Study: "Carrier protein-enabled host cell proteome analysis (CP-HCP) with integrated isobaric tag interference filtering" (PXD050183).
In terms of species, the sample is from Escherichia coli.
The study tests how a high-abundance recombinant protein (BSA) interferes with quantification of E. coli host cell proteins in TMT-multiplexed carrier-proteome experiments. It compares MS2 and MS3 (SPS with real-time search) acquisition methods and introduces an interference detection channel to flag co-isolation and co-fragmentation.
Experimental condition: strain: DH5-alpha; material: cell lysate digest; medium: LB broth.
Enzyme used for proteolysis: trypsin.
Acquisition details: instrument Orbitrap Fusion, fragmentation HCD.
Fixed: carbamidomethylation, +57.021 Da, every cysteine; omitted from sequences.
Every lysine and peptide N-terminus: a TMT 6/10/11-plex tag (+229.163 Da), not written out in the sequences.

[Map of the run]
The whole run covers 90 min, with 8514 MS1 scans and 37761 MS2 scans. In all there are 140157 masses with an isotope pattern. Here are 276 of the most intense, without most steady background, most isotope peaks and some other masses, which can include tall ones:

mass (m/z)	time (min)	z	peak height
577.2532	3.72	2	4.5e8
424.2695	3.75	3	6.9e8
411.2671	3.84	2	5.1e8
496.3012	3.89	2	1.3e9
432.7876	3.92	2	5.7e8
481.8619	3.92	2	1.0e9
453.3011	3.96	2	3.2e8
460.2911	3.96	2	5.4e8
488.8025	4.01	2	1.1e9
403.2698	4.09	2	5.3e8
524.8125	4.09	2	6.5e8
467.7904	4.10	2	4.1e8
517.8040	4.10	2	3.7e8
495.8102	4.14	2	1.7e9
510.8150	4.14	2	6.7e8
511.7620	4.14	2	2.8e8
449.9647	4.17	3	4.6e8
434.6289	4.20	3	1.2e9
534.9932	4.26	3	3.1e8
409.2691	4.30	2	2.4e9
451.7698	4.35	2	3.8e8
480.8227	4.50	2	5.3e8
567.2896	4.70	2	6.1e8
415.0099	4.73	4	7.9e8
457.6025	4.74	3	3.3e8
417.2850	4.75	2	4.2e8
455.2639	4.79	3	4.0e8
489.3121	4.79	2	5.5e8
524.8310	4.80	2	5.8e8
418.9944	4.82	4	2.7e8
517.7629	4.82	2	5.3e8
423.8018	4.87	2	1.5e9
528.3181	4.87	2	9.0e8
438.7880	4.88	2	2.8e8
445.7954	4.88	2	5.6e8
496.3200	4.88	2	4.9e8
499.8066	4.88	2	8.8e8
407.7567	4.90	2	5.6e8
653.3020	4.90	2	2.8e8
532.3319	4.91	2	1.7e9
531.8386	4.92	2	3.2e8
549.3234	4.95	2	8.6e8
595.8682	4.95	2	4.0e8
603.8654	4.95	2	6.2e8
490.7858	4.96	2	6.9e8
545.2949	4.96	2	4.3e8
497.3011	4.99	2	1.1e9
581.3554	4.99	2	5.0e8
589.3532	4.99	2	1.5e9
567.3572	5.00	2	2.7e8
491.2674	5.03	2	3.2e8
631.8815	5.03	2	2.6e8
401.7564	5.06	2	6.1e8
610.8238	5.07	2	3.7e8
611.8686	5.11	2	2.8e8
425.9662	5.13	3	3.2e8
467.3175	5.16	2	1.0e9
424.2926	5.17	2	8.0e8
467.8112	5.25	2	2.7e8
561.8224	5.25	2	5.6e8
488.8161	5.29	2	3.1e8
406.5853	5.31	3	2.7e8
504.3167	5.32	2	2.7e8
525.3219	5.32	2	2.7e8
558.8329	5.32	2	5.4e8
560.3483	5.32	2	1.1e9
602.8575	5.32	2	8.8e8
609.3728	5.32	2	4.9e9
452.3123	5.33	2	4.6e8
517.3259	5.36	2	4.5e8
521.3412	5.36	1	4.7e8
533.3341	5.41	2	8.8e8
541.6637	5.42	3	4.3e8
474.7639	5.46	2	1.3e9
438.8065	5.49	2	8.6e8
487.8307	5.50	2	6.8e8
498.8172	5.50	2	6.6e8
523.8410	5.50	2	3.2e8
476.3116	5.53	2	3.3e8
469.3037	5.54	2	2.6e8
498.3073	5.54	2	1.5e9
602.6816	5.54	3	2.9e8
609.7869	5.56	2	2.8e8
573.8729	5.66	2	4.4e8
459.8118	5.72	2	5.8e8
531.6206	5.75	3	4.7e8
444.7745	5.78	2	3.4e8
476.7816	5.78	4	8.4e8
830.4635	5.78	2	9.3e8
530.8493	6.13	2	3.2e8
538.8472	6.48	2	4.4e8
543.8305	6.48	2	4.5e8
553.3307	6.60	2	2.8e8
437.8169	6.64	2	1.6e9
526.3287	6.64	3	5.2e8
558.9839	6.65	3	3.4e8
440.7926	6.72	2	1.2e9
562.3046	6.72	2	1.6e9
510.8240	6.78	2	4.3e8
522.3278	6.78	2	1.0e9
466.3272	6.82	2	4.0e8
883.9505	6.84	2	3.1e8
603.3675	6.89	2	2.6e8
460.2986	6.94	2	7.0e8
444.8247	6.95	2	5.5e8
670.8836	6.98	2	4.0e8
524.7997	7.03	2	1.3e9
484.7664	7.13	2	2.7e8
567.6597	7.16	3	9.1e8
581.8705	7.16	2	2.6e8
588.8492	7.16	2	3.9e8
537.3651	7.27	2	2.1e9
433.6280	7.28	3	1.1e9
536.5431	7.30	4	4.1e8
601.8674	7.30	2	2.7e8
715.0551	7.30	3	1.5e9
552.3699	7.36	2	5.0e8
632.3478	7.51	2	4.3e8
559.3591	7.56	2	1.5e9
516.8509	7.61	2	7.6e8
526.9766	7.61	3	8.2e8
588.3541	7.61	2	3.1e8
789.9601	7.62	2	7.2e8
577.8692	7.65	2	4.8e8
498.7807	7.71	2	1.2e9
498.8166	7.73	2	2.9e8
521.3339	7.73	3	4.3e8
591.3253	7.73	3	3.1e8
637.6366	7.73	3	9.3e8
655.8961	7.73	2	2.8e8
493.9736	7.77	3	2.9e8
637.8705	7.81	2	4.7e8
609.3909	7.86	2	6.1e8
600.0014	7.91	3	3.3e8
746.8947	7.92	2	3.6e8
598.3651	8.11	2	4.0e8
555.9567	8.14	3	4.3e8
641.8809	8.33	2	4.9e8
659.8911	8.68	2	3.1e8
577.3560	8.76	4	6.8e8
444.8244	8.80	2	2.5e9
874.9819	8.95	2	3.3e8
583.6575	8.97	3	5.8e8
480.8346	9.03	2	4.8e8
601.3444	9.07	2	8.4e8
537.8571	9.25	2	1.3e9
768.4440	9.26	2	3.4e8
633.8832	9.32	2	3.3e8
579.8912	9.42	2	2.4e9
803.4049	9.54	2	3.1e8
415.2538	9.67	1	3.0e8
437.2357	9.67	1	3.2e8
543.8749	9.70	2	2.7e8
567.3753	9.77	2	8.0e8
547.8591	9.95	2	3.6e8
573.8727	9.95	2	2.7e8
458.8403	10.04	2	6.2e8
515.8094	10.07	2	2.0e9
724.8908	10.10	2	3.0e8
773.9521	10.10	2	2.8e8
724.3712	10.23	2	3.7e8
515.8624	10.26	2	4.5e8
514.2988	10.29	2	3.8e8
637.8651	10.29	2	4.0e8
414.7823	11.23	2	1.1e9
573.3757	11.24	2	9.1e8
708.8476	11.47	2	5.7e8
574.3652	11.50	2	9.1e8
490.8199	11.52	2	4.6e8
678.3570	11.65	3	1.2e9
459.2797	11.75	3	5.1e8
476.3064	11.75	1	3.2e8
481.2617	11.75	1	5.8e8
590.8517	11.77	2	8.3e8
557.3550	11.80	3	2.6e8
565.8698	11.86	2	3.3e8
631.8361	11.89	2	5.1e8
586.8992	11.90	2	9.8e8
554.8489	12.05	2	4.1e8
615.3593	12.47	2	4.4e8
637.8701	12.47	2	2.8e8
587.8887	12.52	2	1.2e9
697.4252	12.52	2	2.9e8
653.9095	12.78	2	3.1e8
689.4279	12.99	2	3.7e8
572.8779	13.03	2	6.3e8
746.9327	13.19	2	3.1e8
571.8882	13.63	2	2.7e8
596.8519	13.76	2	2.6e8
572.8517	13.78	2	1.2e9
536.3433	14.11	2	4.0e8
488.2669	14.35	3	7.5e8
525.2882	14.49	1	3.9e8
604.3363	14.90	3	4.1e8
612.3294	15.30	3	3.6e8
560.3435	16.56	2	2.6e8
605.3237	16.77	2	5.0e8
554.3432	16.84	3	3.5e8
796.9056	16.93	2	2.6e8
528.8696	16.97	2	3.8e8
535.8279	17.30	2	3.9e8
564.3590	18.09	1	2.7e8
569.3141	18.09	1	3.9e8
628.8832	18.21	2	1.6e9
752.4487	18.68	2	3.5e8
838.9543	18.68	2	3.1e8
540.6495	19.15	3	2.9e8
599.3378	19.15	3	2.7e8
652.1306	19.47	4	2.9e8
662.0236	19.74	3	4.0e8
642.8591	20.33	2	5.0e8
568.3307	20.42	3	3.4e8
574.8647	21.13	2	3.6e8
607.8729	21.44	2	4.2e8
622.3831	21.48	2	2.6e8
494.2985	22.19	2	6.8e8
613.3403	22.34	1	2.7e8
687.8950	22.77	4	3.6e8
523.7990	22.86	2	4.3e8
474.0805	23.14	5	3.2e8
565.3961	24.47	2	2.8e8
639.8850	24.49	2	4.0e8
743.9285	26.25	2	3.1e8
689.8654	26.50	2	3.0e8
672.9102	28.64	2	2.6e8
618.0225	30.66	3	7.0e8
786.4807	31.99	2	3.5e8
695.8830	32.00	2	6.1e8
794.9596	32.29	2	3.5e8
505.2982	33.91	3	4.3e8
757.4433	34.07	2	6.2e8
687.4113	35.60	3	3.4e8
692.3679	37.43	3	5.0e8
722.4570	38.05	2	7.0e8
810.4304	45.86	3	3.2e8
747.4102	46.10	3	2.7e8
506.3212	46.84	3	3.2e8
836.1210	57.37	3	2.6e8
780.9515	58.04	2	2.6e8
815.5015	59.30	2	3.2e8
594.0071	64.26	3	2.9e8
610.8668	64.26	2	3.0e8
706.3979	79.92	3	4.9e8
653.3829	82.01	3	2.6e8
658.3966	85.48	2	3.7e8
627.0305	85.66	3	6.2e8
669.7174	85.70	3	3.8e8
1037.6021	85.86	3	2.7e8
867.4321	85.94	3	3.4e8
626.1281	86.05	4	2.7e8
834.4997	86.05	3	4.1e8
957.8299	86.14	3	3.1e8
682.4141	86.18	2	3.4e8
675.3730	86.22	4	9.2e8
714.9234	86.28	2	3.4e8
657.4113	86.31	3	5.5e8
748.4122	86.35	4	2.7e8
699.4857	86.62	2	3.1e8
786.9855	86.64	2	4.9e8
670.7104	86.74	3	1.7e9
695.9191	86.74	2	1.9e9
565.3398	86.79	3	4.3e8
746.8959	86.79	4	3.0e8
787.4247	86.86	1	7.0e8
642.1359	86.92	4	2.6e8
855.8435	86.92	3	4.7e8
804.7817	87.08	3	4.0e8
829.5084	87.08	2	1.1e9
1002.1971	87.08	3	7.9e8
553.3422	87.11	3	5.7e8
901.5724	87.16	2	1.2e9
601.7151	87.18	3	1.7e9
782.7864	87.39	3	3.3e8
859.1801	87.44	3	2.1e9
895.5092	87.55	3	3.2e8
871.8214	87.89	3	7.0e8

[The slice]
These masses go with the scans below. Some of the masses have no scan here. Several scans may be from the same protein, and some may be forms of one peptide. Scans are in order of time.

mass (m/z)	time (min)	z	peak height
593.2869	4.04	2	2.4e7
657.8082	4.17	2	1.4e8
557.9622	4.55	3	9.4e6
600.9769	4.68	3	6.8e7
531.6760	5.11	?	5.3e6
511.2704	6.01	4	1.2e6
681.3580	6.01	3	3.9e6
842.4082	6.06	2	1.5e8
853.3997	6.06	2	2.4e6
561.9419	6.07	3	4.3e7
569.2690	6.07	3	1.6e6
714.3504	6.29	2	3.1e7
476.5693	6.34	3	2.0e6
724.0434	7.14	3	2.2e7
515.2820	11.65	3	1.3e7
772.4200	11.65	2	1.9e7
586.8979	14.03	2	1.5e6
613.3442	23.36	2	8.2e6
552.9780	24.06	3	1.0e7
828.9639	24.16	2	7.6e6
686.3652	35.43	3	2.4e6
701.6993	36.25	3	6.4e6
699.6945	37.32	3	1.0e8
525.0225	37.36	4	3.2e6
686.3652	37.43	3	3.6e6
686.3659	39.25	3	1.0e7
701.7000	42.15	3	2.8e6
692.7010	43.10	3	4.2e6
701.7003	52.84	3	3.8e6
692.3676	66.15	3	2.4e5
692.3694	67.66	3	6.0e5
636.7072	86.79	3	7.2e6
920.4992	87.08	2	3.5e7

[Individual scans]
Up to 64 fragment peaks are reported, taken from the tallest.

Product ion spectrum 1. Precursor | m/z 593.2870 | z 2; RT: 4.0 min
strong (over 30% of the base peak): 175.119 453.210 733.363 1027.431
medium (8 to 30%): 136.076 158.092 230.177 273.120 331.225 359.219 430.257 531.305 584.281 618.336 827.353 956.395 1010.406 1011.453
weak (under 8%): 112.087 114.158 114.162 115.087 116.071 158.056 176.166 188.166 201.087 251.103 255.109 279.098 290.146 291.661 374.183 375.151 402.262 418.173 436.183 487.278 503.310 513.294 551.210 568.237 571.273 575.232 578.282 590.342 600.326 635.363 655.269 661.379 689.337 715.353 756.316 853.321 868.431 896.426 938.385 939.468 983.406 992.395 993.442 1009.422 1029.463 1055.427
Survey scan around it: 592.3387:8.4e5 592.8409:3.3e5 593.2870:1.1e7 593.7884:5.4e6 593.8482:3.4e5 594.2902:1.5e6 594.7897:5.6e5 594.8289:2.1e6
Putative peptide: EATSDYDR [0.99]
Protein: Chaperonin GroEL (groEL, P0A6F7)
Marked peaks: b5+ at 733.363, y1+ at 175.119, y3+ at 453.210, b7+ at 1011.453, b1+ at 359.219, y7+ at 827.353, immonium Y at 136.076, b2+ at 430.257, b3+ at 531.305, y2-NH3+ at 273.120, precursor-H2O++ at 584.281, y1-NH3+ at 158.092, b4+ at 618.336, b6+ at 896.426, y3-NH3+ at 436.183, y6+ at 756.316, b5-H2O+ at 715.353, internal DY at 279.098, a2+ at 402.262, internal DY-CO at 251.103, y5+ at 655.269, b4-H2O+ at 600.326, y2+ at 290.146, a6+ at 868.431, immonium R-NH3 at 112.087, a3+ at 503.310, y4+ at 568.237, y4-NH3+ at 551.210, b3-H2O+ at 513.294, b7-H2O+ at 993.442, internal ATSD at 375.151

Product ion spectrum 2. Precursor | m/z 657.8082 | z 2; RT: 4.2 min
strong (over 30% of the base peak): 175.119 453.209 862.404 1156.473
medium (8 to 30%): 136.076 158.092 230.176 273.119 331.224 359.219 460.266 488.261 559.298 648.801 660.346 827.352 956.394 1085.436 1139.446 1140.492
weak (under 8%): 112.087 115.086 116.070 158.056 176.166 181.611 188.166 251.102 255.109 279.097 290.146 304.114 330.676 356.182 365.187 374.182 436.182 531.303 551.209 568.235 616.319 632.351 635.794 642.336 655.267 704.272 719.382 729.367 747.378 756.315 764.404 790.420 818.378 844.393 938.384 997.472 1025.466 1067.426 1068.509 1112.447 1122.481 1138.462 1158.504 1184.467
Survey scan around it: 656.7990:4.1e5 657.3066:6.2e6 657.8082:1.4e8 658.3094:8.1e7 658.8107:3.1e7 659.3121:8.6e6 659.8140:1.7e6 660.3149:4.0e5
Relative to scan 1, the neutral mass is about 129.04 Da heavier. Shared peaks include that scan's b1+, y1+, y2+, y3+, y4+, y5+, y6+ and y7+. Shifted by that mass: that scan's b2+ to 559.298 (b3+ here), b3+ to 660.346 (b4+ here), b4+ to 747.378 (b5+ here), b5+ to 862.404 (b6+ here), b6+ to 1025.466 (b7+ here).
Putative peptide: EEATSDYDR [0.99]
Protein: Chaperonin GroEL (groEL, P0A6F7)
Marked peaks: b6+ at 862.404, y1+ at 175.119, y3+ at 453.209, b2+ at 488.261, b8+ at 1140.492, b3+ at 559.298, b1+ at 359.219, immonium Y at 136.076, y8+ at 956.394, b4+ at 660.346, y7+ at 827.352, y2-NH3+ at 273.119, precursor-H2O++ at 648.801, a1+ at 331.224, y1-NH3+ at 158.092, a2+ at 460.266, y3-NH3+ at 436.182, b6-H2O+ at 844.393, b5+ at 747.378, internal DY at 279.097, b7+ at 1025.466, y6+ at 756.315, a3+ at 531.303, internal DY-CO at 251.102, y5+ at 655.267, y2+ at 290.146, b4-H2O+ at 642.336, y8-H2O+ at 938.384, b5-H2O+ at 729.367, immonium R-NH3 at 112.087, y4-NH3+ at 551.209, a5+ at 719.382, y4+ at 568.235, internal TSD at 304.114, b8-H2O+ at 1122.481, a7+ at 997.472

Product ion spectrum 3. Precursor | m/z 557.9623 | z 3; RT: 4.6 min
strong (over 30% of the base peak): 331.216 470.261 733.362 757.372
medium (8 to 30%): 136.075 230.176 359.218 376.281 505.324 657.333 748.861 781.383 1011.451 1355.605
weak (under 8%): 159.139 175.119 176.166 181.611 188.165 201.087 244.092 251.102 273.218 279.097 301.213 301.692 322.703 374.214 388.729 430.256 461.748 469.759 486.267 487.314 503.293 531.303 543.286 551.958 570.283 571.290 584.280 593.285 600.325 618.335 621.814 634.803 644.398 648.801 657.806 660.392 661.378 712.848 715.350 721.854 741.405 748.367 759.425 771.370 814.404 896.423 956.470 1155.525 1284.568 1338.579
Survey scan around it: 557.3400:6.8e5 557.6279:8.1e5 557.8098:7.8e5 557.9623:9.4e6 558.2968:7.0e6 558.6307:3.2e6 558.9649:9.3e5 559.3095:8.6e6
Compared with scan 1, the neutral mass is about 486.31 Da heavier. Recurring here: scan 1's b1+, b2+, b3+, b4+, b5+, b6+ and b7+.
Putative peptide: EATSDYDREK [0.99]
Protein: Chaperonin GroEL (groEL, P0A6F7)
Marked peaks: y5++ at 470.261, b5+ at 733.362, y3++ at 331.216, y1+ at 376.281, y2+ at 505.324, immonium Y at 136.075, y9++ at 657.333, b7+ at 1011.451, b1+ at 359.218, y4-NH3+ at 759.425, b3+ at 531.303, b2+ at 430.256, y3-NH3+ at 644.398, precursor-H2O+++ at 551.958, b4+ at 618.335, b8++ at 584.280, y3-NH3++ at 322.703, y2-H2O+ at 487.314, y7++ at 571.290, y8++ at 621.814, b5-H2O+ at 715.350, y4++ at 388.729, b6+ at 896.423, b9++ at 648.801, y5-NH3++ at 461.748, b4-H2O+ at 600.325, internal DY at 279.097, internal DY-CO at 251.102

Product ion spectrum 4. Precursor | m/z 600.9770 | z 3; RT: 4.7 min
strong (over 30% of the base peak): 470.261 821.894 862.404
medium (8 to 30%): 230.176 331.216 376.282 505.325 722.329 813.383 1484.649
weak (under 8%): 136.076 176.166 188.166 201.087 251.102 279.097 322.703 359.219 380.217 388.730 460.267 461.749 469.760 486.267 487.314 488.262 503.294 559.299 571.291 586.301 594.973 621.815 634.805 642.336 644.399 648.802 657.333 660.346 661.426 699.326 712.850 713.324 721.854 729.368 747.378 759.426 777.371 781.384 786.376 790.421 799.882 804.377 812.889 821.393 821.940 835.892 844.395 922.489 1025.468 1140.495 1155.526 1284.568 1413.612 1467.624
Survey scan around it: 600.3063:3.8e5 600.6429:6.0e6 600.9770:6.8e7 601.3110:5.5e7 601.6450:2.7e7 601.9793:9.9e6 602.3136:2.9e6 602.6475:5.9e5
Against scan 3, the neutral mass is about 129.04 Da heavier. Recurring here: scan 3's y1+, y2+, y3++, y4++, y5++, y7++, y8++ and y9++. Shifted by that mass: scan 3's b2+ to 559.299 (b3+ here), b3+ to 660.346 (b4+ here), b4+ to 747.378 (b5+ here), b5+ to 862.404 (b6+ here), b6+ to 1025.468 (b7+ here).
Putative peptide: EEATSDYDREK [0.99]
Protein: Chaperonin GroEL (groEL, P0A6F7)
Marked peaks: y5++ at 470.261, b6+ at 862.404, y3++ at 331.216, y2+ at 505.325, y1+ at 376.282, y10++ at 721.854, b2+ at 488.262, b8+ at 1140.495, immonium Y at 136.076, y9++ at 657.333, b3+ at 559.299, precursor-H2O+++ at 594.973, y4-NH3+ at 759.426, b1+ at 359.219, b4+ at 660.346, y3-NH3+ at 644.399, b9++ at 648.802, y3-NH3++ at 322.703, b5+ at 747.378, y8++ at 621.815, y5-NH3+ at 922.489, b6-H2O+ at 844.395, b10++ at 713.324, y2-H2O+ at 487.314, a2+ at 460.267, y3+ at 661.426, internal EA at 201.087, b4-H2O+ at 642.336, y5-NH3++ at 461.749, y7++ at 571.291, y4++ at 388.730, y10-H2O++ at 712.850, y4-NH3++ at 380.217, b7+ at 1025.468, b5-H2O+ at 729.368, internal DY-CO at 251.102, internal DY at 279.097

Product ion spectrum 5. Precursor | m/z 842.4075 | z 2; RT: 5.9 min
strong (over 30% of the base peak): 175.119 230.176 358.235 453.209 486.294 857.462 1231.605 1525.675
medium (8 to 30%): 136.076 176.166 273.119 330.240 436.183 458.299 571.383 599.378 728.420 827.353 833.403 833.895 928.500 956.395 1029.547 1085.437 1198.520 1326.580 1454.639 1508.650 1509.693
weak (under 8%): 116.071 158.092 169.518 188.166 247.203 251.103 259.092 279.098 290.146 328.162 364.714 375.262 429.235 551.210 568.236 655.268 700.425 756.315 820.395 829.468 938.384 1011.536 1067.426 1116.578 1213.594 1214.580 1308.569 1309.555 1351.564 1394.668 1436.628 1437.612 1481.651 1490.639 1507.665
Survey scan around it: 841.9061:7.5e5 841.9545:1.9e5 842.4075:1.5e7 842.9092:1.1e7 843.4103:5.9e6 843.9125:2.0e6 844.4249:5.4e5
Against scan 2, the neutral mass is about 369.20 Da heavier. The peaks in common include that scan's y1+, y2+, y3+, y4+, y5+, y6+, y7+ and y8+. Moved by the same mass: scan 2's b1+ to 728.420 (b4+ here), b2+ to 857.462 (b5+ here), b3+ to 928.500 (b6+ here), b4+ to 1029.547 (b7+ here), b5+ to 1116.578 (b8+ here).
Putative peptide: QQIEEATSDYDR [0.99]
Protein: Chaperonin GroEL (groEL, P0A6F7)
Marked peaks: y3+ at 453.209, y1+ at 175.119, b2+ at 486.294, b9+ at 1231.605, b5+ at 857.462, b4+ at 728.420, b3+ at 599.378, b6+ at 928.500, y7+ at 827.353, y9+ at 1085.437, precursor-NH3++ at 833.895, y11+ at 1326.580, y10+ at 1198.520, precursor-H2O++ at 833.403, y8+ at 956.395, b11+ at 1509.693, y2-NH3+ at 273.119, immonium Y at 136.076, a3+ at 571.383, a2+ at 458.299, b7+ at 1029.547, y3-NH3+ at 436.183, y11-NH3+ at 1309.555, a5+ at 829.468, y1-NH3+ at 158.092, y11-H2O+ at 1308.569, y6+ at 756.315, internal DY at 279.098, y5+ at 655.268, y4+ at 568.236, b9-H2O+ at 1213.594, y2+ at 290.146, b9-NH3+ at 1214.580, b7-H2O+ at 1011.536, internal DY-CO at 251.103, y4-NH3+ at 551.210, y9-H2O+ at 1067.426, b8+ at 1116.578, y8-H2O+ at 938.384, internal EE at 259.092, b10+ at 1394.668

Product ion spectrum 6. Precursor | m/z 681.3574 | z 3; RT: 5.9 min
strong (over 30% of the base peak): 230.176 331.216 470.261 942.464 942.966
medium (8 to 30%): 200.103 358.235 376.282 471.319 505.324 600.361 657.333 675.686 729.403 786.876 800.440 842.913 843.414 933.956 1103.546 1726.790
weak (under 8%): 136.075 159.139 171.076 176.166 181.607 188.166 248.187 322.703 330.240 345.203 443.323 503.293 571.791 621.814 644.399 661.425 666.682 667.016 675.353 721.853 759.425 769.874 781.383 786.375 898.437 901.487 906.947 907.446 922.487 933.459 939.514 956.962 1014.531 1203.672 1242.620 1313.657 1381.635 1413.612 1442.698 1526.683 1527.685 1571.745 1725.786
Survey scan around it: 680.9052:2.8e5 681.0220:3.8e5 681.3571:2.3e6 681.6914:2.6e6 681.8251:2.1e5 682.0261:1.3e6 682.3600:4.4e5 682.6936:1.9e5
Against scan 4, this peptide measures about 241.14 Da heavier. Shared peaks include that scan's y1+, y2+, y3+, y3++, y5++, y8++, y9++ and y10++. Moved by the same mass: that scan's b1+ to 600.361 (b3+ here), b2+ to 729.403 (b4+ here), b3+ to 800.440 (b5+ here), b4+ to 901.487 (b6+ here), b6+ to 1103.546 (b8+ here).
Putative peptide: QIEEATSDYDREK [0.99]
Protein: Chaperonin GroEL (groEL, P0A6F7)
Marked peaks: y5++ at 470.261, y3++ at 331.216, b1+ at 358.235, b8+ at 1103.546, y12++ M+1 at 843.414, b4+ at 729.403, y12++ at 842.913, b3+ at 600.361, y1+ at 376.282, precursor-NH3+++ at 675.686, b5+ at 800.440, y2+ at 505.324, b2+ at 471.319, y11++ M+1 at 786.876, y9++ at 657.333, a1+ at 330.240, y4-NH3+ at 759.425, immonium Y at 136.075, precursor-H2O+++ at 675.353, y10++ at 721.853, y11++ at 786.375, y3-NH3+ at 644.399, b10+ at 1381.635, y3+ at 661.425, y5+ at 939.514, y5-NH3+ at 922.487, b6+ at 901.487, y8+ at 1242.620, y3-NH3++ at 322.703, y9+ at 1313.657, y8++ at 621.814, y11+ at 1571.745, a2+ at 443.323, y10+ at 1442.698

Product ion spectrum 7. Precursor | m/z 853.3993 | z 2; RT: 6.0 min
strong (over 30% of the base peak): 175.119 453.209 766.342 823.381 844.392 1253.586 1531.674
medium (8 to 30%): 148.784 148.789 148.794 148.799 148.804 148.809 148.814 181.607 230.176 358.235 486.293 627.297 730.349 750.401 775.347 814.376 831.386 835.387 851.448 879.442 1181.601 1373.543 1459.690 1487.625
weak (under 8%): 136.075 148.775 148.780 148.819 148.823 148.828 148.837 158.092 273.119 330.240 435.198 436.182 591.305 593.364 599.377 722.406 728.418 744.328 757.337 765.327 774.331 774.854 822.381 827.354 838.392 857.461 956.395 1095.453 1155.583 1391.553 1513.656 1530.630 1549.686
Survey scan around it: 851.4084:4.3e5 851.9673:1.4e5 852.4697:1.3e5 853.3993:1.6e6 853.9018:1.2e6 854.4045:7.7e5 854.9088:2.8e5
Compared with scan 5, this peptide measures about 21.98 Da heavier. Recurring here: that scan's b2+, b3+, y1+, y3+, y7+ and y8+. Shifted by that mass: scan 5's b4+ to 750.401, b5+ to 879.442, b9+ to 1253.586, b11+ to 1531.674.
Putative peptide: QQIEEATSDYDR plus a sodium ion in place of a proton (+21.982 Da), site not determined [0.90]
Protein: Chaperonin GroEL (groEL, P0A6F7)
Marked peaks: precursor-H2O++ at 844.392, y1+ at 175.119, b9+ at 1253.586, y3+ at 453.209, b11+ at 1531.674, a5+ at 851.448, b4+ at 750.401, b1+ at 358.235, b5+ at 879.442, b2+ at 486.293, y3-H2O+ at 435.198, a4+ at 722.406, y2-NH3+ at 273.119, y7+ at 827.354, y8+ at 956.395, y1-NH3+ at 158.092, a1+ at 330.240, y3-NH3+ at 436.182, b11-H2O+ at 1513.656, b3+ at 599.377, immonium Y at 136.075

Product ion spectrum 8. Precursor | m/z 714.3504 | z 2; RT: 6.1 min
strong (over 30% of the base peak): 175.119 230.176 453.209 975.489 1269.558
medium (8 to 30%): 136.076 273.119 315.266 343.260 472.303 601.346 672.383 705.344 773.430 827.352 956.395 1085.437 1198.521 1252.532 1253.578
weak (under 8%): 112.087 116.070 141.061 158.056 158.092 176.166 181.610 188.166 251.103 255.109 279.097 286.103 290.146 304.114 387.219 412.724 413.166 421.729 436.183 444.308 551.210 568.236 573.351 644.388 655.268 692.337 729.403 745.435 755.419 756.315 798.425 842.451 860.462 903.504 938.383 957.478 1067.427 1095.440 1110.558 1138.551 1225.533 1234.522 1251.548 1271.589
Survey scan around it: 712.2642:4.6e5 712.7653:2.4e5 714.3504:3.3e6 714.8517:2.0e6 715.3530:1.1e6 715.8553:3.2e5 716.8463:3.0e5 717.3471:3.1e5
Relative to scan 2, this peptide measures about 113.08 Da heavier. Recurring here: scan 2's y1+, y2+, y3+, y4+, y5+, y6+, y7+ and y8+. Moved by the same mass: that scan's b1+ to 472.303 (b2+ here), b2+ to 601.346 (b3+ here), b3+ to 672.383 (b4+ here), b4+ to 773.430 (b5+ here), b5+ to 860.462 (b6+ here).
Putative peptide: IEEATSDYDR [0.99]
Protein: Chaperonin GroEL (groEL, P0A6F7)
Marked peaks: y3+ at 453.209, y1+ at 175.119, b7+ at 975.489, y9+ at 1085.437, b3+ at 601.346, b1+ at 343.260, b2+ at 472.303, b4+ at 672.383, b9+ at 1253.578, a1+ at 315.266, y7+ at 827.352, immonium Y at 136.076, y8+ at 956.395, precursor-H2O++ at 705.344, y2-NH3+ at 273.119, b5+ at 773.430, y1-NH3+ at 158.092, a3+ at 573.351, y3-NH3+ at 436.183, b7-H2O+ at 957.478, b6+ at 860.462, internal DY at 279.097, a2+ at 444.308, internal DY-CO at 251.103, y6+ at 756.315, b8+ at 1138.551, y9-H2O+ at 1067.427, y2+ at 290.146, y5+ at 655.268, b5-H2O+ at 755.419, b6-H2O+ at 842.451, y4-NH3+ at 551.210, a5+ at 745.435, y8-H2O+ at 938.383, y4+ at 568.236, immonium R-NH3 at 112.087, internal TSD at 304.114, internal TSD-H2O at 286.103, a8+ at 1110.558

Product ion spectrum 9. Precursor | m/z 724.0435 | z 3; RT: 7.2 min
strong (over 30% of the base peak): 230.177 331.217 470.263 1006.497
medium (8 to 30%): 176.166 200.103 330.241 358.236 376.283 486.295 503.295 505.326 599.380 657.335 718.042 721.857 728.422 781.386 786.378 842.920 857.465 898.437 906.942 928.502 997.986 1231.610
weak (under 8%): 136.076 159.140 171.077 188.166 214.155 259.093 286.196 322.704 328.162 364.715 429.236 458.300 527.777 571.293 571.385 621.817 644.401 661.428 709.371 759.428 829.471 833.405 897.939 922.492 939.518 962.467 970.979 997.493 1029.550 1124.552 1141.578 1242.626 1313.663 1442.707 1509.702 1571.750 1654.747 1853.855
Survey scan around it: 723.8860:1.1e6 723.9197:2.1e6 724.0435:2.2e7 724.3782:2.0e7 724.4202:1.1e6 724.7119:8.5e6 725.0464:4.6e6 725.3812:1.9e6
Relative to scan 6, this peptide measures about 128.06 Da heavier. Recurring here: scan 6's y8++, y9+, y9++, y10+, y10++, y11+, y11++ and y12++. Moved by the same mass: that scan's b2+ to 599.380 (b3+ here), b3+ to 728.422 (b4+ here), b4+ to 857.465 (b5+ here), b5+ to 928.502 (b6+ here), b6+ to 1029.550 (b7+ here).
Putative peptide: QQIEEATSDYDREK [0.99]
Protein: Chaperonin GroEL (groEL, P0A6F7)
Marked peaks: y5++ at 470.263, y3++ at 331.217, b2+ at 486.295, b1+ at 358.236, b5+ at 857.465, b4+ at 728.422, b3+ at 599.380, y9++ at 657.335, y1+ at 376.283, b9+ at 1231.610, y2+ at 505.326, precursor-H2O+++ at 718.042, y12++ at 842.920, y11++ at 786.378, b6+ at 928.502, y10++ at 721.857, y13-NH3++ at 898.437, y4-NH3+ at 759.428, y3-NH3+ at 644.401, y3+ at 661.428, y5+ at 939.518, immonium Y at 136.076, b11+ at 1509.702, a3+ at 571.385, y11+ at 1571.750, y3-NH3++ at 322.704, a2+ at 458.300, y9+ at 1313.663, y5-NH3+ at 922.492, internal EE at 259.093, y8+ at 1242.626, y6++ at 527.777, b12++ at 833.405, b7+ at 1029.550, y8++ at 621.817, y10+ at 1442.707, y7+ at 1141.578, a5+ at 829.471, y7++ at 571.293, y7-NH3+ at 1124.552

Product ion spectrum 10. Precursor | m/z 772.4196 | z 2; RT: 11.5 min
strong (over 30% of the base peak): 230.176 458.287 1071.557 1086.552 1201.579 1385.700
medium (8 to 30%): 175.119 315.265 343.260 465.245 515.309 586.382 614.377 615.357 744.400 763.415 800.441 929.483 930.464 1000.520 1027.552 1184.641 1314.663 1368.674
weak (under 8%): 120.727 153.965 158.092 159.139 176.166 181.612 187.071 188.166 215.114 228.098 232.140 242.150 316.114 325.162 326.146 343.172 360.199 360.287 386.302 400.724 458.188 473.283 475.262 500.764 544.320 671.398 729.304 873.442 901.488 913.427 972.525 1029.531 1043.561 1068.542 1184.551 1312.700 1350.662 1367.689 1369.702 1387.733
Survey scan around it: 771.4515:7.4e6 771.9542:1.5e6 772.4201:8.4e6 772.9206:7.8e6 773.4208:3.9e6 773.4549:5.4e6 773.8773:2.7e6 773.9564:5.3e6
Putative peptide: IDGVGEEAAIQGR [0.99]
Protein: Chaperonin GroEL (groEL, P0A6F7)
Marked peaks: y11+ at 1086.552, b2+ at 458.287, b9+ at 1071.557, y12+ at 1201.579, b7+ at 929.483, a1+ at 315.265, y6+ at 615.357, y9+ at 930.464, b8+ at 1000.520, b1+ at 343.260, b6+ at 800.441, b4+ at 614.377, b3+ at 515.309, y1+ at 175.119, y7+ at 744.400, b10+ at 1184.641, precursor-H2O++ at 763.415, b5+ at 671.398, y2+ at 232.140, y3+ at 360.199, y3-NH3+ at 343.172, y1-NH3+ at 158.092, y10+ at 1029.531, y5+ at 544.320, internal GE at 187.071, y4+ at 473.283, internal IQ at 242.150, a9+ at 1043.561, internal GEE at 316.114, a7+ at 901.488, y12-NH3+ at 1184.551, y8+ at 873.442, y2-NH3+ at 215.114, b11+ at 1312.700, b12+ at 1369.702, a8+ at 972.525, y9-NH3+ at 913.427, y11-H2O+ at 1068.542

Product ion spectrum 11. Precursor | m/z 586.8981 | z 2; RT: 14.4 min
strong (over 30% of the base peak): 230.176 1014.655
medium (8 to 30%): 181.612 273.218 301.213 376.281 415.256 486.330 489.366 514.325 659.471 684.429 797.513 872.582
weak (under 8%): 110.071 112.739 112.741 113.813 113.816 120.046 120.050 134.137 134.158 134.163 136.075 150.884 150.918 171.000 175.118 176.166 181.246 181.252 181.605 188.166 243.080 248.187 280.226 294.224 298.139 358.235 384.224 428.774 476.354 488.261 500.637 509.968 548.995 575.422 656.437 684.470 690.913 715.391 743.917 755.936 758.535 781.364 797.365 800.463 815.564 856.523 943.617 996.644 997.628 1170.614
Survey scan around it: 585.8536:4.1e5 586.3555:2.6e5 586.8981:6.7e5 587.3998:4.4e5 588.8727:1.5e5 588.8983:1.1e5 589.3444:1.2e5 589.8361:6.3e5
Putative peptide: AGGVAVIK [0.99]
Protein: Chaperonin GroEL (groEL, P0A6F7)
Marked peaks: y1+ at 376.281, b6+ at 684.429, y2+ at 489.366, b4+ at 514.325, b7+ at 797.513, y7+ at 872.582, b1+ at 301.213, y4+ at 659.471, a1+ at 273.218, b3+ at 415.256, a4+ at 486.330, b2+ at 358.235, y6+ at 815.564, a6+ at 656.437, y5+ at 758.535

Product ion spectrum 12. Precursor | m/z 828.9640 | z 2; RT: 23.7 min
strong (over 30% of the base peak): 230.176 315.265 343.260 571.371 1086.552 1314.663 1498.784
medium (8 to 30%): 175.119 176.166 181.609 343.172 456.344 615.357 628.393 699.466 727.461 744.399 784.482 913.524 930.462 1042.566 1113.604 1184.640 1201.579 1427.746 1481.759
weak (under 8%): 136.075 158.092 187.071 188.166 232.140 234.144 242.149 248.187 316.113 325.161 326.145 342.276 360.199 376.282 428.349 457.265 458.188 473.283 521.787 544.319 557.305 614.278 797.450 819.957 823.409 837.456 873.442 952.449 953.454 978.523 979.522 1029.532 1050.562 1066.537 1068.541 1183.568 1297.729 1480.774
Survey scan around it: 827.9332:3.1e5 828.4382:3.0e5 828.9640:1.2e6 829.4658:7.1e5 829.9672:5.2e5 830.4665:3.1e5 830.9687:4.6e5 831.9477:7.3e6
Relative to scan 10, the neutral mass is about 113.09 Da heavier. The peaks in common include scan 10's y5+, y6+, y7+, y8+, y9+, y10+, y11+ and y12+. Moved by the same mass: scan 10's b1+ to 456.344 (b2+ here), b2+ to 571.371 (b3+ here), b3+ to 628.393 (b4+ here), b4+ to 727.461 (b5+ here), b5+ to 784.482 (b6+ here).
Putative peptide: IIDGVGEEAAIQGR [0.99]
Protein: Chaperonin GroEL (groEL, P0A6F7)
Marked peaks: y11+ at 1086.552, b3+ at 571.371, y13+ at 1314.663, y12+ at 1201.579, b10+ at 1184.640, y6+ at 615.357, b5+ at 727.461, y9+ at 930.462, b2+ at 456.344, y1+ at 175.119, b4+ at 628.393, b7+ at 913.524, b8+ at 1042.566, y7+ at 744.399, b9+ at 1113.604, b6+ at 784.482, y3-NH3+ at 343.172, y3+ at 360.199, precursor-H2O++ at 819.957, y1-NH3+ at 158.092, y2+ at 232.140, internal GE at 187.071, internal GEE at 316.113, b11+ at 1297.729, y4+ at 473.283, a2+ at 428.349, internal IQ at 242.149, y5+ at 544.319, y8+ at 873.442, y10+ at 1029.532, y12-H2O+ at 1183.568, y11-H2O+ at 1068.541

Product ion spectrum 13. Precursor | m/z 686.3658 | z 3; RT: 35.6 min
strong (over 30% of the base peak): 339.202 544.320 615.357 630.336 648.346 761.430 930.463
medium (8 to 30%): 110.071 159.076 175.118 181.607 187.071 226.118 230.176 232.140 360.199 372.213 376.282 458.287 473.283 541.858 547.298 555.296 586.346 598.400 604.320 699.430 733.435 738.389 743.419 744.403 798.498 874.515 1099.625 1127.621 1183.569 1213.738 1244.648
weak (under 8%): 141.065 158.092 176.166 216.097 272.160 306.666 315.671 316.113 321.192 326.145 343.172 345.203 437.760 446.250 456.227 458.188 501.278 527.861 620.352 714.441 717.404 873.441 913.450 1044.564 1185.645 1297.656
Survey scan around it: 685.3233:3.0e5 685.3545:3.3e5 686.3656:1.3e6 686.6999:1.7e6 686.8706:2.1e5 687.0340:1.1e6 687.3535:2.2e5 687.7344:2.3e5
Compared with scan 12, the neutral mass is about 400.16 Da heavier. Shared peaks include that scan's y2+, y3+, y4+, y5+, y6+, y7+, y8+ and y9+. Shifted by that mass: that scan's b5+ to 1127.621 (b9+ here).
Putative peptide: DTTTIID(-18.01)GVGEEAAIQGR [0.85] / other [0.15]
Protein: Chaperonin GroEL (groEL, P0A6F7)
Marked peaks: b5+ at 761.430, b4+ at 648.346, y9+ at 930.463, b4-H2O+ at 630.336, y6+ at 615.357, y5+ at 544.320, y7+ at 744.403, y3+ at 360.199, y4+ at 473.283, internal GE at 187.071, b5-H2O+ at 743.419, y1+ at 175.118, a9+ at 1099.625, y2+ at 232.140, b3+ at 547.298, b9+ at 1127.621, b6+ at 874.515, y12+ at 1183.569, internal GE-CO at 159.076, y3-NH3+ at 343.172, b1+ at 345.203, internal GEE at 316.113, y1-NH3+ at 158.092, b2+ at 446.250, y8+ at 873.441, y9-NH3+ at 913.450

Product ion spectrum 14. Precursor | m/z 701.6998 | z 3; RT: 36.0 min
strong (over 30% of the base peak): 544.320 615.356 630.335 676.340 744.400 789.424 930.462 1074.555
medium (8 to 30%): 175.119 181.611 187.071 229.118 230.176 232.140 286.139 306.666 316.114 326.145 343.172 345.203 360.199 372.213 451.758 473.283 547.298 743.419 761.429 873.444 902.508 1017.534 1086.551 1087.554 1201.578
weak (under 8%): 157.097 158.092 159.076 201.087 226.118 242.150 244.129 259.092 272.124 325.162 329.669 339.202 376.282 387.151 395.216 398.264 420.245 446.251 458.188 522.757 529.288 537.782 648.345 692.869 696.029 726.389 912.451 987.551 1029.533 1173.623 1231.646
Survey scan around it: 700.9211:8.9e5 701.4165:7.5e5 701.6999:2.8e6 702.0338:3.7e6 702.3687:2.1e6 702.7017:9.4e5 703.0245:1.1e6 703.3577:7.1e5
Compared with scan 13, this peptide measures about 46.00 Da heavier. Shared peaks include scan 13's y2+, y3+, y4+, y5+, y6+, y7+, y8+ and y9+. Shifted by that mass: scan 13's b9+ to 1173.623.
Putative peptide: DTTT(+27.99)IIDGVGEEAAIQGR [0.75] / other [0.25]
Protein: Chaperonin GroEL (groEL, P0A6F7), if the peptide is right
Marked peaks: b5+ at 789.424, y9+ at 930.462, b4+ at 676.340, b8+ at 1074.555, y6+ at 615.356, y5+ at 544.320, y7+ at 744.400, y3+ at 360.199, y4+ at 473.283, b7+ at 1017.534, b6+ at 902.508, a5+ at 761.429, y2+ at 232.140, internal GE at 187.071, y8+ at 873.444, y1+ at 175.119, y11+ M+1 at 1087.554, y12+ at 1201.578, b3+ at 547.298, y11+ at 1086.551, internal ID at 229.118, internal IDG at 286.139, y3-NH3+ at 343.172, internal GEE at 316.114, b1+ at 345.203, b9+ at 1173.623, internal GE-CO at 159.076, internal IQ at 242.150, internal DGV at 272.124, y9-H2O+ at 912.451, y10+ at 1029.533, b2+ at 446.251, y1-NH3+ at 158.092, internal EE at 259.092, b3-H2O+ at 529.288, internal GV at 157.097, precursor-NH3+++ at 696.029, y7-H2O+ at 726.389, internal GEEA at 387.151, a4+ at 648.345, internal EA at 201.087

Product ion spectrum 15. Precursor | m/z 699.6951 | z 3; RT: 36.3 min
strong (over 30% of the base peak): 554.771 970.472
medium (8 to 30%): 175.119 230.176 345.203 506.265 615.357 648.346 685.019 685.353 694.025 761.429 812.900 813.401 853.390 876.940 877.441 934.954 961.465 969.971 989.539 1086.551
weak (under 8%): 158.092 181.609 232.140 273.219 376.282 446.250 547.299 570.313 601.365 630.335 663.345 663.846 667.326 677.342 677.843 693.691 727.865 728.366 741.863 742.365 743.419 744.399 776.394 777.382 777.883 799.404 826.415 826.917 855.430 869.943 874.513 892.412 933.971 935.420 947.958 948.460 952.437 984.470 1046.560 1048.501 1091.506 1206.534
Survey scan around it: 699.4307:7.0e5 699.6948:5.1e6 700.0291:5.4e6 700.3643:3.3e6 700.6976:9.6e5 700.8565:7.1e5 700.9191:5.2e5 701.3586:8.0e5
Against scan 13, the neutral mass is about 39.99 Da heavier. Recurring here: that scan's b3+, b4+, b5+, b6+, y1+, y2+, y6+ and y7+.
Putative peptide: DTTTIIDGVGEEAAIQGR and a sodium ion in place of a proton (+21.982 Da), position not fixed by the fragments [0.90]
Protein: Chaperonin GroEL (groEL, P0A6F7)
Marked peaks: y11++ at 554.771, b7+ at 989.539, precursor-NH3+++ at 694.025, b4+ at 648.346, y1+ at 175.119, b5+ at 761.429, y17++ at 876.940, b1+ at 345.203, y6+ at 615.357, y7+ at 744.399, y9-NH3+ at 935.420, b4-H2O+ at 630.335, y16++ M+1 at 826.917, b3+ at 547.299, precursor-H2O+++ at 693.691, b2+ at 446.250, y9+ at 952.437, b6+ at 874.513, y12-NH3+ at 1206.534, y1-NH3+ at 158.092, b5-H2O+ at 743.419, y2+ at 232.140, y11-NH3+ at 1091.506, b8+ at 1046.560, y16++ at 826.415

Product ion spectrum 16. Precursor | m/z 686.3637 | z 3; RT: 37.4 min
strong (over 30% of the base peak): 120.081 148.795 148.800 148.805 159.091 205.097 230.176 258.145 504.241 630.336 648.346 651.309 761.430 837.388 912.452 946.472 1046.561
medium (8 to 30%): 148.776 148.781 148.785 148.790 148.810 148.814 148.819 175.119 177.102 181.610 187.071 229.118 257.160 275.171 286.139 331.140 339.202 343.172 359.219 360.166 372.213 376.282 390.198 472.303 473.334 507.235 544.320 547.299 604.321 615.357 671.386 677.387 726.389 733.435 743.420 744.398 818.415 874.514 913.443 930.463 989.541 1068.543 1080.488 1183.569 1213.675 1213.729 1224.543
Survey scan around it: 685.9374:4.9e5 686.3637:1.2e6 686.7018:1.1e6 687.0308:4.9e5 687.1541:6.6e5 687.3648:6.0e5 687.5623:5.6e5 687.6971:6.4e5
Same precursor as scan 13, but 2 min later. A modification may sit on another residue here, which would move the fragments between the two sites. Shared peaks include that scan's b4+, b5+, b6+, y1+, y5+, y6+, y7+ and y12+.
Putative peptide: DTTTIIDGVGE(-18.01)EAAIQGR [0.55] / DTTTIIDGVGEE(-18.01)AAIQGR [0.35] / other [0.10]
Protein: Chaperonin GroEL (groEL, P0A6F7)
Marked peaks (top candidate): b5+ at 761.430, b4+ at 648.346, y9+ at 912.452, b4-H2O+ at 630.336, b8+ at 1046.561, b5-H2O+ at 743.420, b6+ at 874.514, b7+ at 989.541, y6+ at 615.357, y1+ at 175.119, b3+ at 547.299, y7+ at 744.398, y7-H2O+ at 726.389, y12+ at 1183.569, y5+ at 544.320, y11+ at 1068.543, y3-NH3+ at 343.172, internal IDG at 286.139

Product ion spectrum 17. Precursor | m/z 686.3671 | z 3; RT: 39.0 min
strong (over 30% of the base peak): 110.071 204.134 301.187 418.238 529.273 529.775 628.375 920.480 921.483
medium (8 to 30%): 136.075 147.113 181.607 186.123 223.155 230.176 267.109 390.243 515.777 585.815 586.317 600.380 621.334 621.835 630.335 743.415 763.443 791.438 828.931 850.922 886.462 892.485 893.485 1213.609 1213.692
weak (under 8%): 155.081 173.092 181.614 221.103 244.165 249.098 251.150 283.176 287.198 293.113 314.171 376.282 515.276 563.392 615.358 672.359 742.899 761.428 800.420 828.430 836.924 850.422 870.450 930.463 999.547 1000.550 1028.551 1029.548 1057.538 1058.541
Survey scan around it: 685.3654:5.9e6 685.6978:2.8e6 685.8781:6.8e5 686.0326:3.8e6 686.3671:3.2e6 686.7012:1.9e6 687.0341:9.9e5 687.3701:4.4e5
Putative peptide: not identified

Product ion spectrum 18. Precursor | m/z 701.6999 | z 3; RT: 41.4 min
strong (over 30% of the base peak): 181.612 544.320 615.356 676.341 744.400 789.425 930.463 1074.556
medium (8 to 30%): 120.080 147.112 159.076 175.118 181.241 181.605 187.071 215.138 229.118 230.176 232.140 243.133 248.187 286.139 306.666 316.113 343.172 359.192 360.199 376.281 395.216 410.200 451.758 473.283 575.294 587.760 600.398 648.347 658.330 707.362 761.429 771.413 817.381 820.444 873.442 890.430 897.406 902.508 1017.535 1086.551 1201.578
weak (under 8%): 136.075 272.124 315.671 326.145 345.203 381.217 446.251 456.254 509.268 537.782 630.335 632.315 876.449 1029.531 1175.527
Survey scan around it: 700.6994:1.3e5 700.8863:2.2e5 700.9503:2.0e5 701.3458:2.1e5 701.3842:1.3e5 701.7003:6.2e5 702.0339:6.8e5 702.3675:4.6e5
Against scan 15, the neutral mass is about 6.01 Da heavier. Shared peaks include scan 15's b2+, y1+, y2+, y6+ and y7+.
Putative peptide: DTT(+27.99)TIIDGVGEEAAIQGR [0.70] / DT(+27.99)TTIIDGVGEEAAIQGR [0.10] / DTTT(+27.99)IIDGVGEEAAIQGR [0.10]
Protein: Chaperonin GroEL (groEL, P0A6F7)
Marked peaks (top candidate): b5+ at 789.425, b4+ at 676.341, y9+ at 930.463, b8+ at 1074.556, y6+ at 615.356, y7+ at 744.400, y5+ at 544.320, y1+ at 175.118, y3+ at 360.199, y4+ at 473.283, y2+ at 232.140, b6+ at 902.508, a5+ at 761.429, y11+ at 1086.551, b7+ at 1017.535, y8+ at 873.442, b4-H2O+ at 658.330, internal GE at 187.071, y12+ at 1201.578, internal ID at 229.118, b3+ at 575.294, b5-H2O+ at 771.413, internal IDG at 286.139, y3-NH3+ at 343.172, internal TI at 215.138, internal GE-CO at 159.076, internal GEE at 316.113, internal DGV at 272.124, y10+ at 1029.531, y4-NH3+ at 456.254, b2+ at 446.251

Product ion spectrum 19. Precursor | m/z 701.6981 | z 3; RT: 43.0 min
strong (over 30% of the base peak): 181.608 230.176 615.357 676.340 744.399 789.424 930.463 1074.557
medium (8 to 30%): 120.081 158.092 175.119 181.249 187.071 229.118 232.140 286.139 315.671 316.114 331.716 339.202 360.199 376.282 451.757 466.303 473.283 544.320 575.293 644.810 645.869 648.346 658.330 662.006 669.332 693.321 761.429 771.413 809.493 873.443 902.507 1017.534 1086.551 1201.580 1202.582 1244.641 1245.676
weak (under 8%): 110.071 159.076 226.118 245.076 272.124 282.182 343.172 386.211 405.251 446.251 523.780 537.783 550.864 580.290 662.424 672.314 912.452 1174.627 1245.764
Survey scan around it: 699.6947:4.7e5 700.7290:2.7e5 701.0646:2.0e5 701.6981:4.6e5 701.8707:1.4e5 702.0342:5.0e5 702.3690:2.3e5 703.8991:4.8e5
Against scan 15, the neutral mass is about 6.01 Da heavier. Shared peaks include that scan's y1+, y2+, y6+ and y7+.
Putative peptide: DTT(+27.99)TIIDGVGEEAAIQGR [0.70] / DT(+27.99)TTIIDGVGEEAAIQGR [0.10] / DTTT(+27.99)IIDGVGEEAAIQGR [0.05]
Protein: Chaperonin GroEL (groEL, P0A6F7)
Marked peaks (top candidate): b5+ at 789.424, y9+ at 930.463, b4+ at 676.340, b8+ at 1074.557, y6+ at 615.357, y7+ at 744.399, y3+ at 360.199, y4+ at 473.283, y1+ at 175.119, y5+ at 544.320, internal GE at 187.071, b7+ at 1017.534, y2+ at 232.140, b4-H2O+ at 658.330, a5+ at 761.429, y8+ at 873.443, internal ID at 229.118, y11+ at 1086.551, internal IDG at 286.139, b6+ at 902.507, b3+ at 575.293, y12+ M+1 at 1202.582, b5-H2O+ at 771.413, internal GEE at 316.114, y1-NH3+ at 158.092, y12+ at 1201.580, internal DGV at 272.124, y3-NH3+ at 343.172, internal GE-CO at 159.076, y9-H2O+ at 912.452

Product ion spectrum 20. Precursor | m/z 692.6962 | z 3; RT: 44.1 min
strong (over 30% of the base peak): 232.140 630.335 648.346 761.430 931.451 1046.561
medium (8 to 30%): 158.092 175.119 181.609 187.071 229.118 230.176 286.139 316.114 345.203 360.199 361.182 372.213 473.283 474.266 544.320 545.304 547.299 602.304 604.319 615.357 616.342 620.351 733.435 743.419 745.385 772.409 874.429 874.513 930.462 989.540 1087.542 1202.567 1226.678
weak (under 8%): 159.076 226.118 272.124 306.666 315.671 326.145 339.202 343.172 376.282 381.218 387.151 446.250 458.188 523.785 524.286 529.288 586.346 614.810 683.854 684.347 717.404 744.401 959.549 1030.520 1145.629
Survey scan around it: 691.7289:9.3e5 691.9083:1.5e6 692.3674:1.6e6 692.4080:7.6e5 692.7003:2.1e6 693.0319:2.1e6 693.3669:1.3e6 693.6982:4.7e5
Compared with scan 13, the neutral mass is about 18.99 Da heavier. Shared peaks include scan 13's b1+, b2+, b3+, b4+, b5+, b6+, y1+ and y2+. Moved by the same mass: that scan's y12+ to 1202.567.
Putative peptide: DTTTIIDGVGEEAAIQ(+0.98)GR [0.90]
Protein: Chaperonin GroEL (groEL, P0A6F7)
Marked peaks: b5+ at 761.430, b4+ at 648.346, y9+ at 931.451, b8+ at 1046.561, b4-H2O+ at 630.335, y2+ at 232.140, b7+ at 989.540, y6+ at 616.342, b5-H2O+ at 743.419, b6+ at 874.513, y7+ at 745.385, y1+ at 175.119, y11+ at 1087.542, y5+ at 545.304, internal GE at 187.071, a5+ at 733.435, y3+ at 361.182, b3+ at 547.299, internal IDG at 286.139, y8+ at 874.429, internal ID at 229.118, y12+ at 1202.567, y4+ at 474.266, internal GEE at 316.114, y1-NH3+ at 158.092, b1+ at 345.203, a4+ at 620.351, internal DGV at 272.124, y10+ at 1030.520, b9+ at 1145.629, b3-H2O+ at 529.288, b2+ at 446.250, internal GE-CO at 159.076, y3-H2O+ at 343.172, internal GEEA at 387.151

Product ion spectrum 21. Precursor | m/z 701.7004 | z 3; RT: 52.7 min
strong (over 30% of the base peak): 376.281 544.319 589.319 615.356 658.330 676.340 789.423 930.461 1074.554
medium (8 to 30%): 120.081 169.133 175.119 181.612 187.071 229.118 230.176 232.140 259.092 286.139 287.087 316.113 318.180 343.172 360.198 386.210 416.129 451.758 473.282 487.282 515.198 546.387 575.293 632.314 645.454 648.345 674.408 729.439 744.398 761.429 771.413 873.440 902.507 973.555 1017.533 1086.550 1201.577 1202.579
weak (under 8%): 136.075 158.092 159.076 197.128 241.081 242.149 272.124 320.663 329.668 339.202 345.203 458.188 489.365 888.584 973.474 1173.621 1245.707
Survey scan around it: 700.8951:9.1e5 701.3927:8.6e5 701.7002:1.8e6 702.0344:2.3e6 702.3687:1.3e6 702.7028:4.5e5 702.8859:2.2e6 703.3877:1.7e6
Putative peptide: DTT(+27.99)TIIDGVGEEAAIQGR [0.45] / DT(+27.99)TTIIDGVGEEAAIQGR [0.40] / DTTT(+27.99)IIDGVGEEAAIQGR [0.05]
Protein: Chaperonin GroEL (groEL, P0A6F7)
Marked peaks (top candidate): b5+ at 789.423, b4+ at 676.340, y9+ at 930.461, b8+ at 1074.554, y6+ at 615.356, y5+ at 544.319, b4-H2O+ at 658.330, y7+ at 744.398, y3+ at 360.198, b7+ at 1017.533, y4+ at 473.282, b6+ at 902.507, y2+ at 232.140, internal GE at 187.071, y1+ at 175.119, b5-H2O+ at 771.413, y8+ at 873.440, internal ID at 229.118, y11+ at 1086.550, y12+ M+1 at 1202.579, y12+ at 1201.577, internal IDG at 286.139, b3+ at 575.293, internal GEE at 316.113, internal EE at 259.092, y3-NH3+ at 343.172, b9+ at 1173.621, internal GE-CO at 159.076, internal DGV at 272.124, y1-NH3+ at 158.092, internal IQ at 242.149, internal EE-H2O at 241.081

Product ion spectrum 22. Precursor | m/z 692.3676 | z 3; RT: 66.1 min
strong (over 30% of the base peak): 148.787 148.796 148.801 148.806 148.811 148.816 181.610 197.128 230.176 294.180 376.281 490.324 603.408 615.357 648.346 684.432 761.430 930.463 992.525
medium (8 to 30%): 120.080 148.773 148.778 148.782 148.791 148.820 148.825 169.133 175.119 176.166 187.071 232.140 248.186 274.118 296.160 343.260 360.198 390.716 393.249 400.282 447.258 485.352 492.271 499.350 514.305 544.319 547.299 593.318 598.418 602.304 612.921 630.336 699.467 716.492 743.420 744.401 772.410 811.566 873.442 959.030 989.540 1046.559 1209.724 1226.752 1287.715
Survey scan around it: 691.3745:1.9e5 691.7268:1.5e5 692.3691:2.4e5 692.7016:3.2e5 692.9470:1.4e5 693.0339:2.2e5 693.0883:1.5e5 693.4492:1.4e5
Against scan 20, the neutral mass is about 0.99 Da lighter. Recurring here: scan 20's b3+, b4+, b5+, b7+, b8+, y1+ and y2+. Shifted by that mass: that scan's y3+ to 360.198, y5+ to 544.319, y6+ to 615.357, y7+ to 744.401, y8+ to 873.442.
Putative peptide: DTTTIIDGVGEEAAIQGR [0.99]
Protein: Chaperonin GroEL (groEL, P0A6F7)
Marked peaks: b5+ at 761.430, y9+ at 930.463, b4+ at 648.346, y6+ at 615.357, y1+ at 175.119, b4-H2O+ at 630.336, b8+ at 1046.559, b5-H2O+ at 743.420, y5+ at 544.319, y3+ at 360.198, y8+ at 873.442, y2+ at 232.140, y7+ at 744.401, b7+ at 989.540, b3+ at 547.299

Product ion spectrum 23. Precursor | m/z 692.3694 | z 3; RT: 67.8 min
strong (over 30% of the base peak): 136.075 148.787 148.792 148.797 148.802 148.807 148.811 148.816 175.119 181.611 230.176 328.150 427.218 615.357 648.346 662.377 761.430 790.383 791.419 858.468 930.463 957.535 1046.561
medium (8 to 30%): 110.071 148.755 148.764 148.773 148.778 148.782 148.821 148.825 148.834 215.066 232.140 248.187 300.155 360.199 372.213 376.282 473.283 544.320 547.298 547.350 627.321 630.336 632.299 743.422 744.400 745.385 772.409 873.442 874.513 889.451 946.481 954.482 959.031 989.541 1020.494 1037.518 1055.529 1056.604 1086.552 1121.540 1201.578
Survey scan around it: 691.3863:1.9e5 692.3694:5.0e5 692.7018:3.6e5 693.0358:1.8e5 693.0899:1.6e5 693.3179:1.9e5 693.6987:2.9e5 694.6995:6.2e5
Same precursor as scan 22, but 2 min later. Shared peaks include that scan's y1+, y2+, y3+, y5+, y6+, y7+, y8+ and y9+.
Putative peptide: DTTTIIDGVGEEAAIQGR [0.99]
Protein: Chaperonin GroEL (groEL, P0A6F7)
Marked peaks: y9+ at 930.463, b5+ at 761.430, b4+ at 648.346, b8+ at 1046.561, y1+ at 175.119, y6+ at 615.357, y7+ at 744.400, y5+ at 544.320, b4-H2O+ at 630.336, b5-H2O+ at 743.422, y8+ at 873.442, b7+ at 989.541, b6+ at 874.513, y4+ at 473.283, y11+ at 1086.552, y3+ at 360.199, y2+ at 232.140, y12+ at 1201.578, b3+ at 547.298

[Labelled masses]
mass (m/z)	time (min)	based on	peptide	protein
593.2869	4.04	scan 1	EATSDYDR	groEL
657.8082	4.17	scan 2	EEATSDYDR	groEL
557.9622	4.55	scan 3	EATSDYDREK	groEL
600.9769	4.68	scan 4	EEATSDYDREK	groEL
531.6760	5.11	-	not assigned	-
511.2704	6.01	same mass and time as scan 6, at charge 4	QIEEATSDYDREK	groEL
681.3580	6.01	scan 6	QIEEATSDYDREK	groEL
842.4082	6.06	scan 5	QQIEEATSDYDR	groEL
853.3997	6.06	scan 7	QQIEEATSDYDR + a sodium ion in place of a proton (+21.982 Da) (site open)	groEL
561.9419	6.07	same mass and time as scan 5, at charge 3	QQIEEATSDYDR	groEL
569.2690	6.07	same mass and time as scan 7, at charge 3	QQIEEATSDYDR and a sodium ion in place of a proton (+21.982 Da), position not fixed by the fragments	groEL
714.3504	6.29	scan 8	IEEATSDYDR	groEL
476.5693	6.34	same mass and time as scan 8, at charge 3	IEEATSDYDR	groEL
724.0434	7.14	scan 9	QQIEEATSDYDREK	groEL
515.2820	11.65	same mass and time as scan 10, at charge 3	IDGVGEEAAIQGR	groEL
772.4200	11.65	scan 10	IDGVGEEAAIQGR	groEL
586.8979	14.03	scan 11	AGGVAVIK	groEL
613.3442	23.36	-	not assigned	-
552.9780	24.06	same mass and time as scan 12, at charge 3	IIDGVGEEAAIQGR	groEL
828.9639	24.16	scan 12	IIDGVGEEAAIQGR	groEL
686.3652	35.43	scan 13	DTTTIID(-18.01)GVGEEAAIQGR	groEL
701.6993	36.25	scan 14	DTTT(+27.99)IIDGVGEEAAIQGR (uncertain)	groEL, if the peptide is right
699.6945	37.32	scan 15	DTTTIIDGVGEEAAIQGR, carrying a sodium ion in place of a proton (+21.982 Da) at an undetermined site	groEL
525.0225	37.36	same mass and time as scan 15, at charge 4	DTTTIIDGVGEEAAIQGR with a sodium ion in place of a proton (+21.982 Da); the site is not settled	groEL
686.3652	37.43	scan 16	DTTTIIDGVGE(-18.01)EAAIQGR (site uncertain)	groEL
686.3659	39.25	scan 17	not assigned	-
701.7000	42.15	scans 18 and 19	DTT(+27.99)TIIDGVGEEAAIQGR (site uncertain)	groEL
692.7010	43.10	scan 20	DTTTIIDGVGEEAAIQ(+0.98)GR	groEL
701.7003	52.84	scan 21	DTT(+27.99)TIIDGVGEEAAIQGR (site uncertain)	groEL
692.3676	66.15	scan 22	DTTTIIDGVGEEAAIQGR	groEL
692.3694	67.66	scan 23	DTTTIIDGVGEEAAIQGR	groEL
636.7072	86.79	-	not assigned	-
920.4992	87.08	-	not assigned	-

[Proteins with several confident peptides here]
- Scans 1, 2, 3, 4, 5, 6, 7, 8, 9, 10, 11, 12, 13, 15, 16, 18, 19, 20, 21, 22 and 23: 12 peptides of Chaperonin GroEL (groEL, P0A6F7). These scans cover residues 328-345, 351-364 and 373-380 of its 548 residues. Scan 14 may belong here too.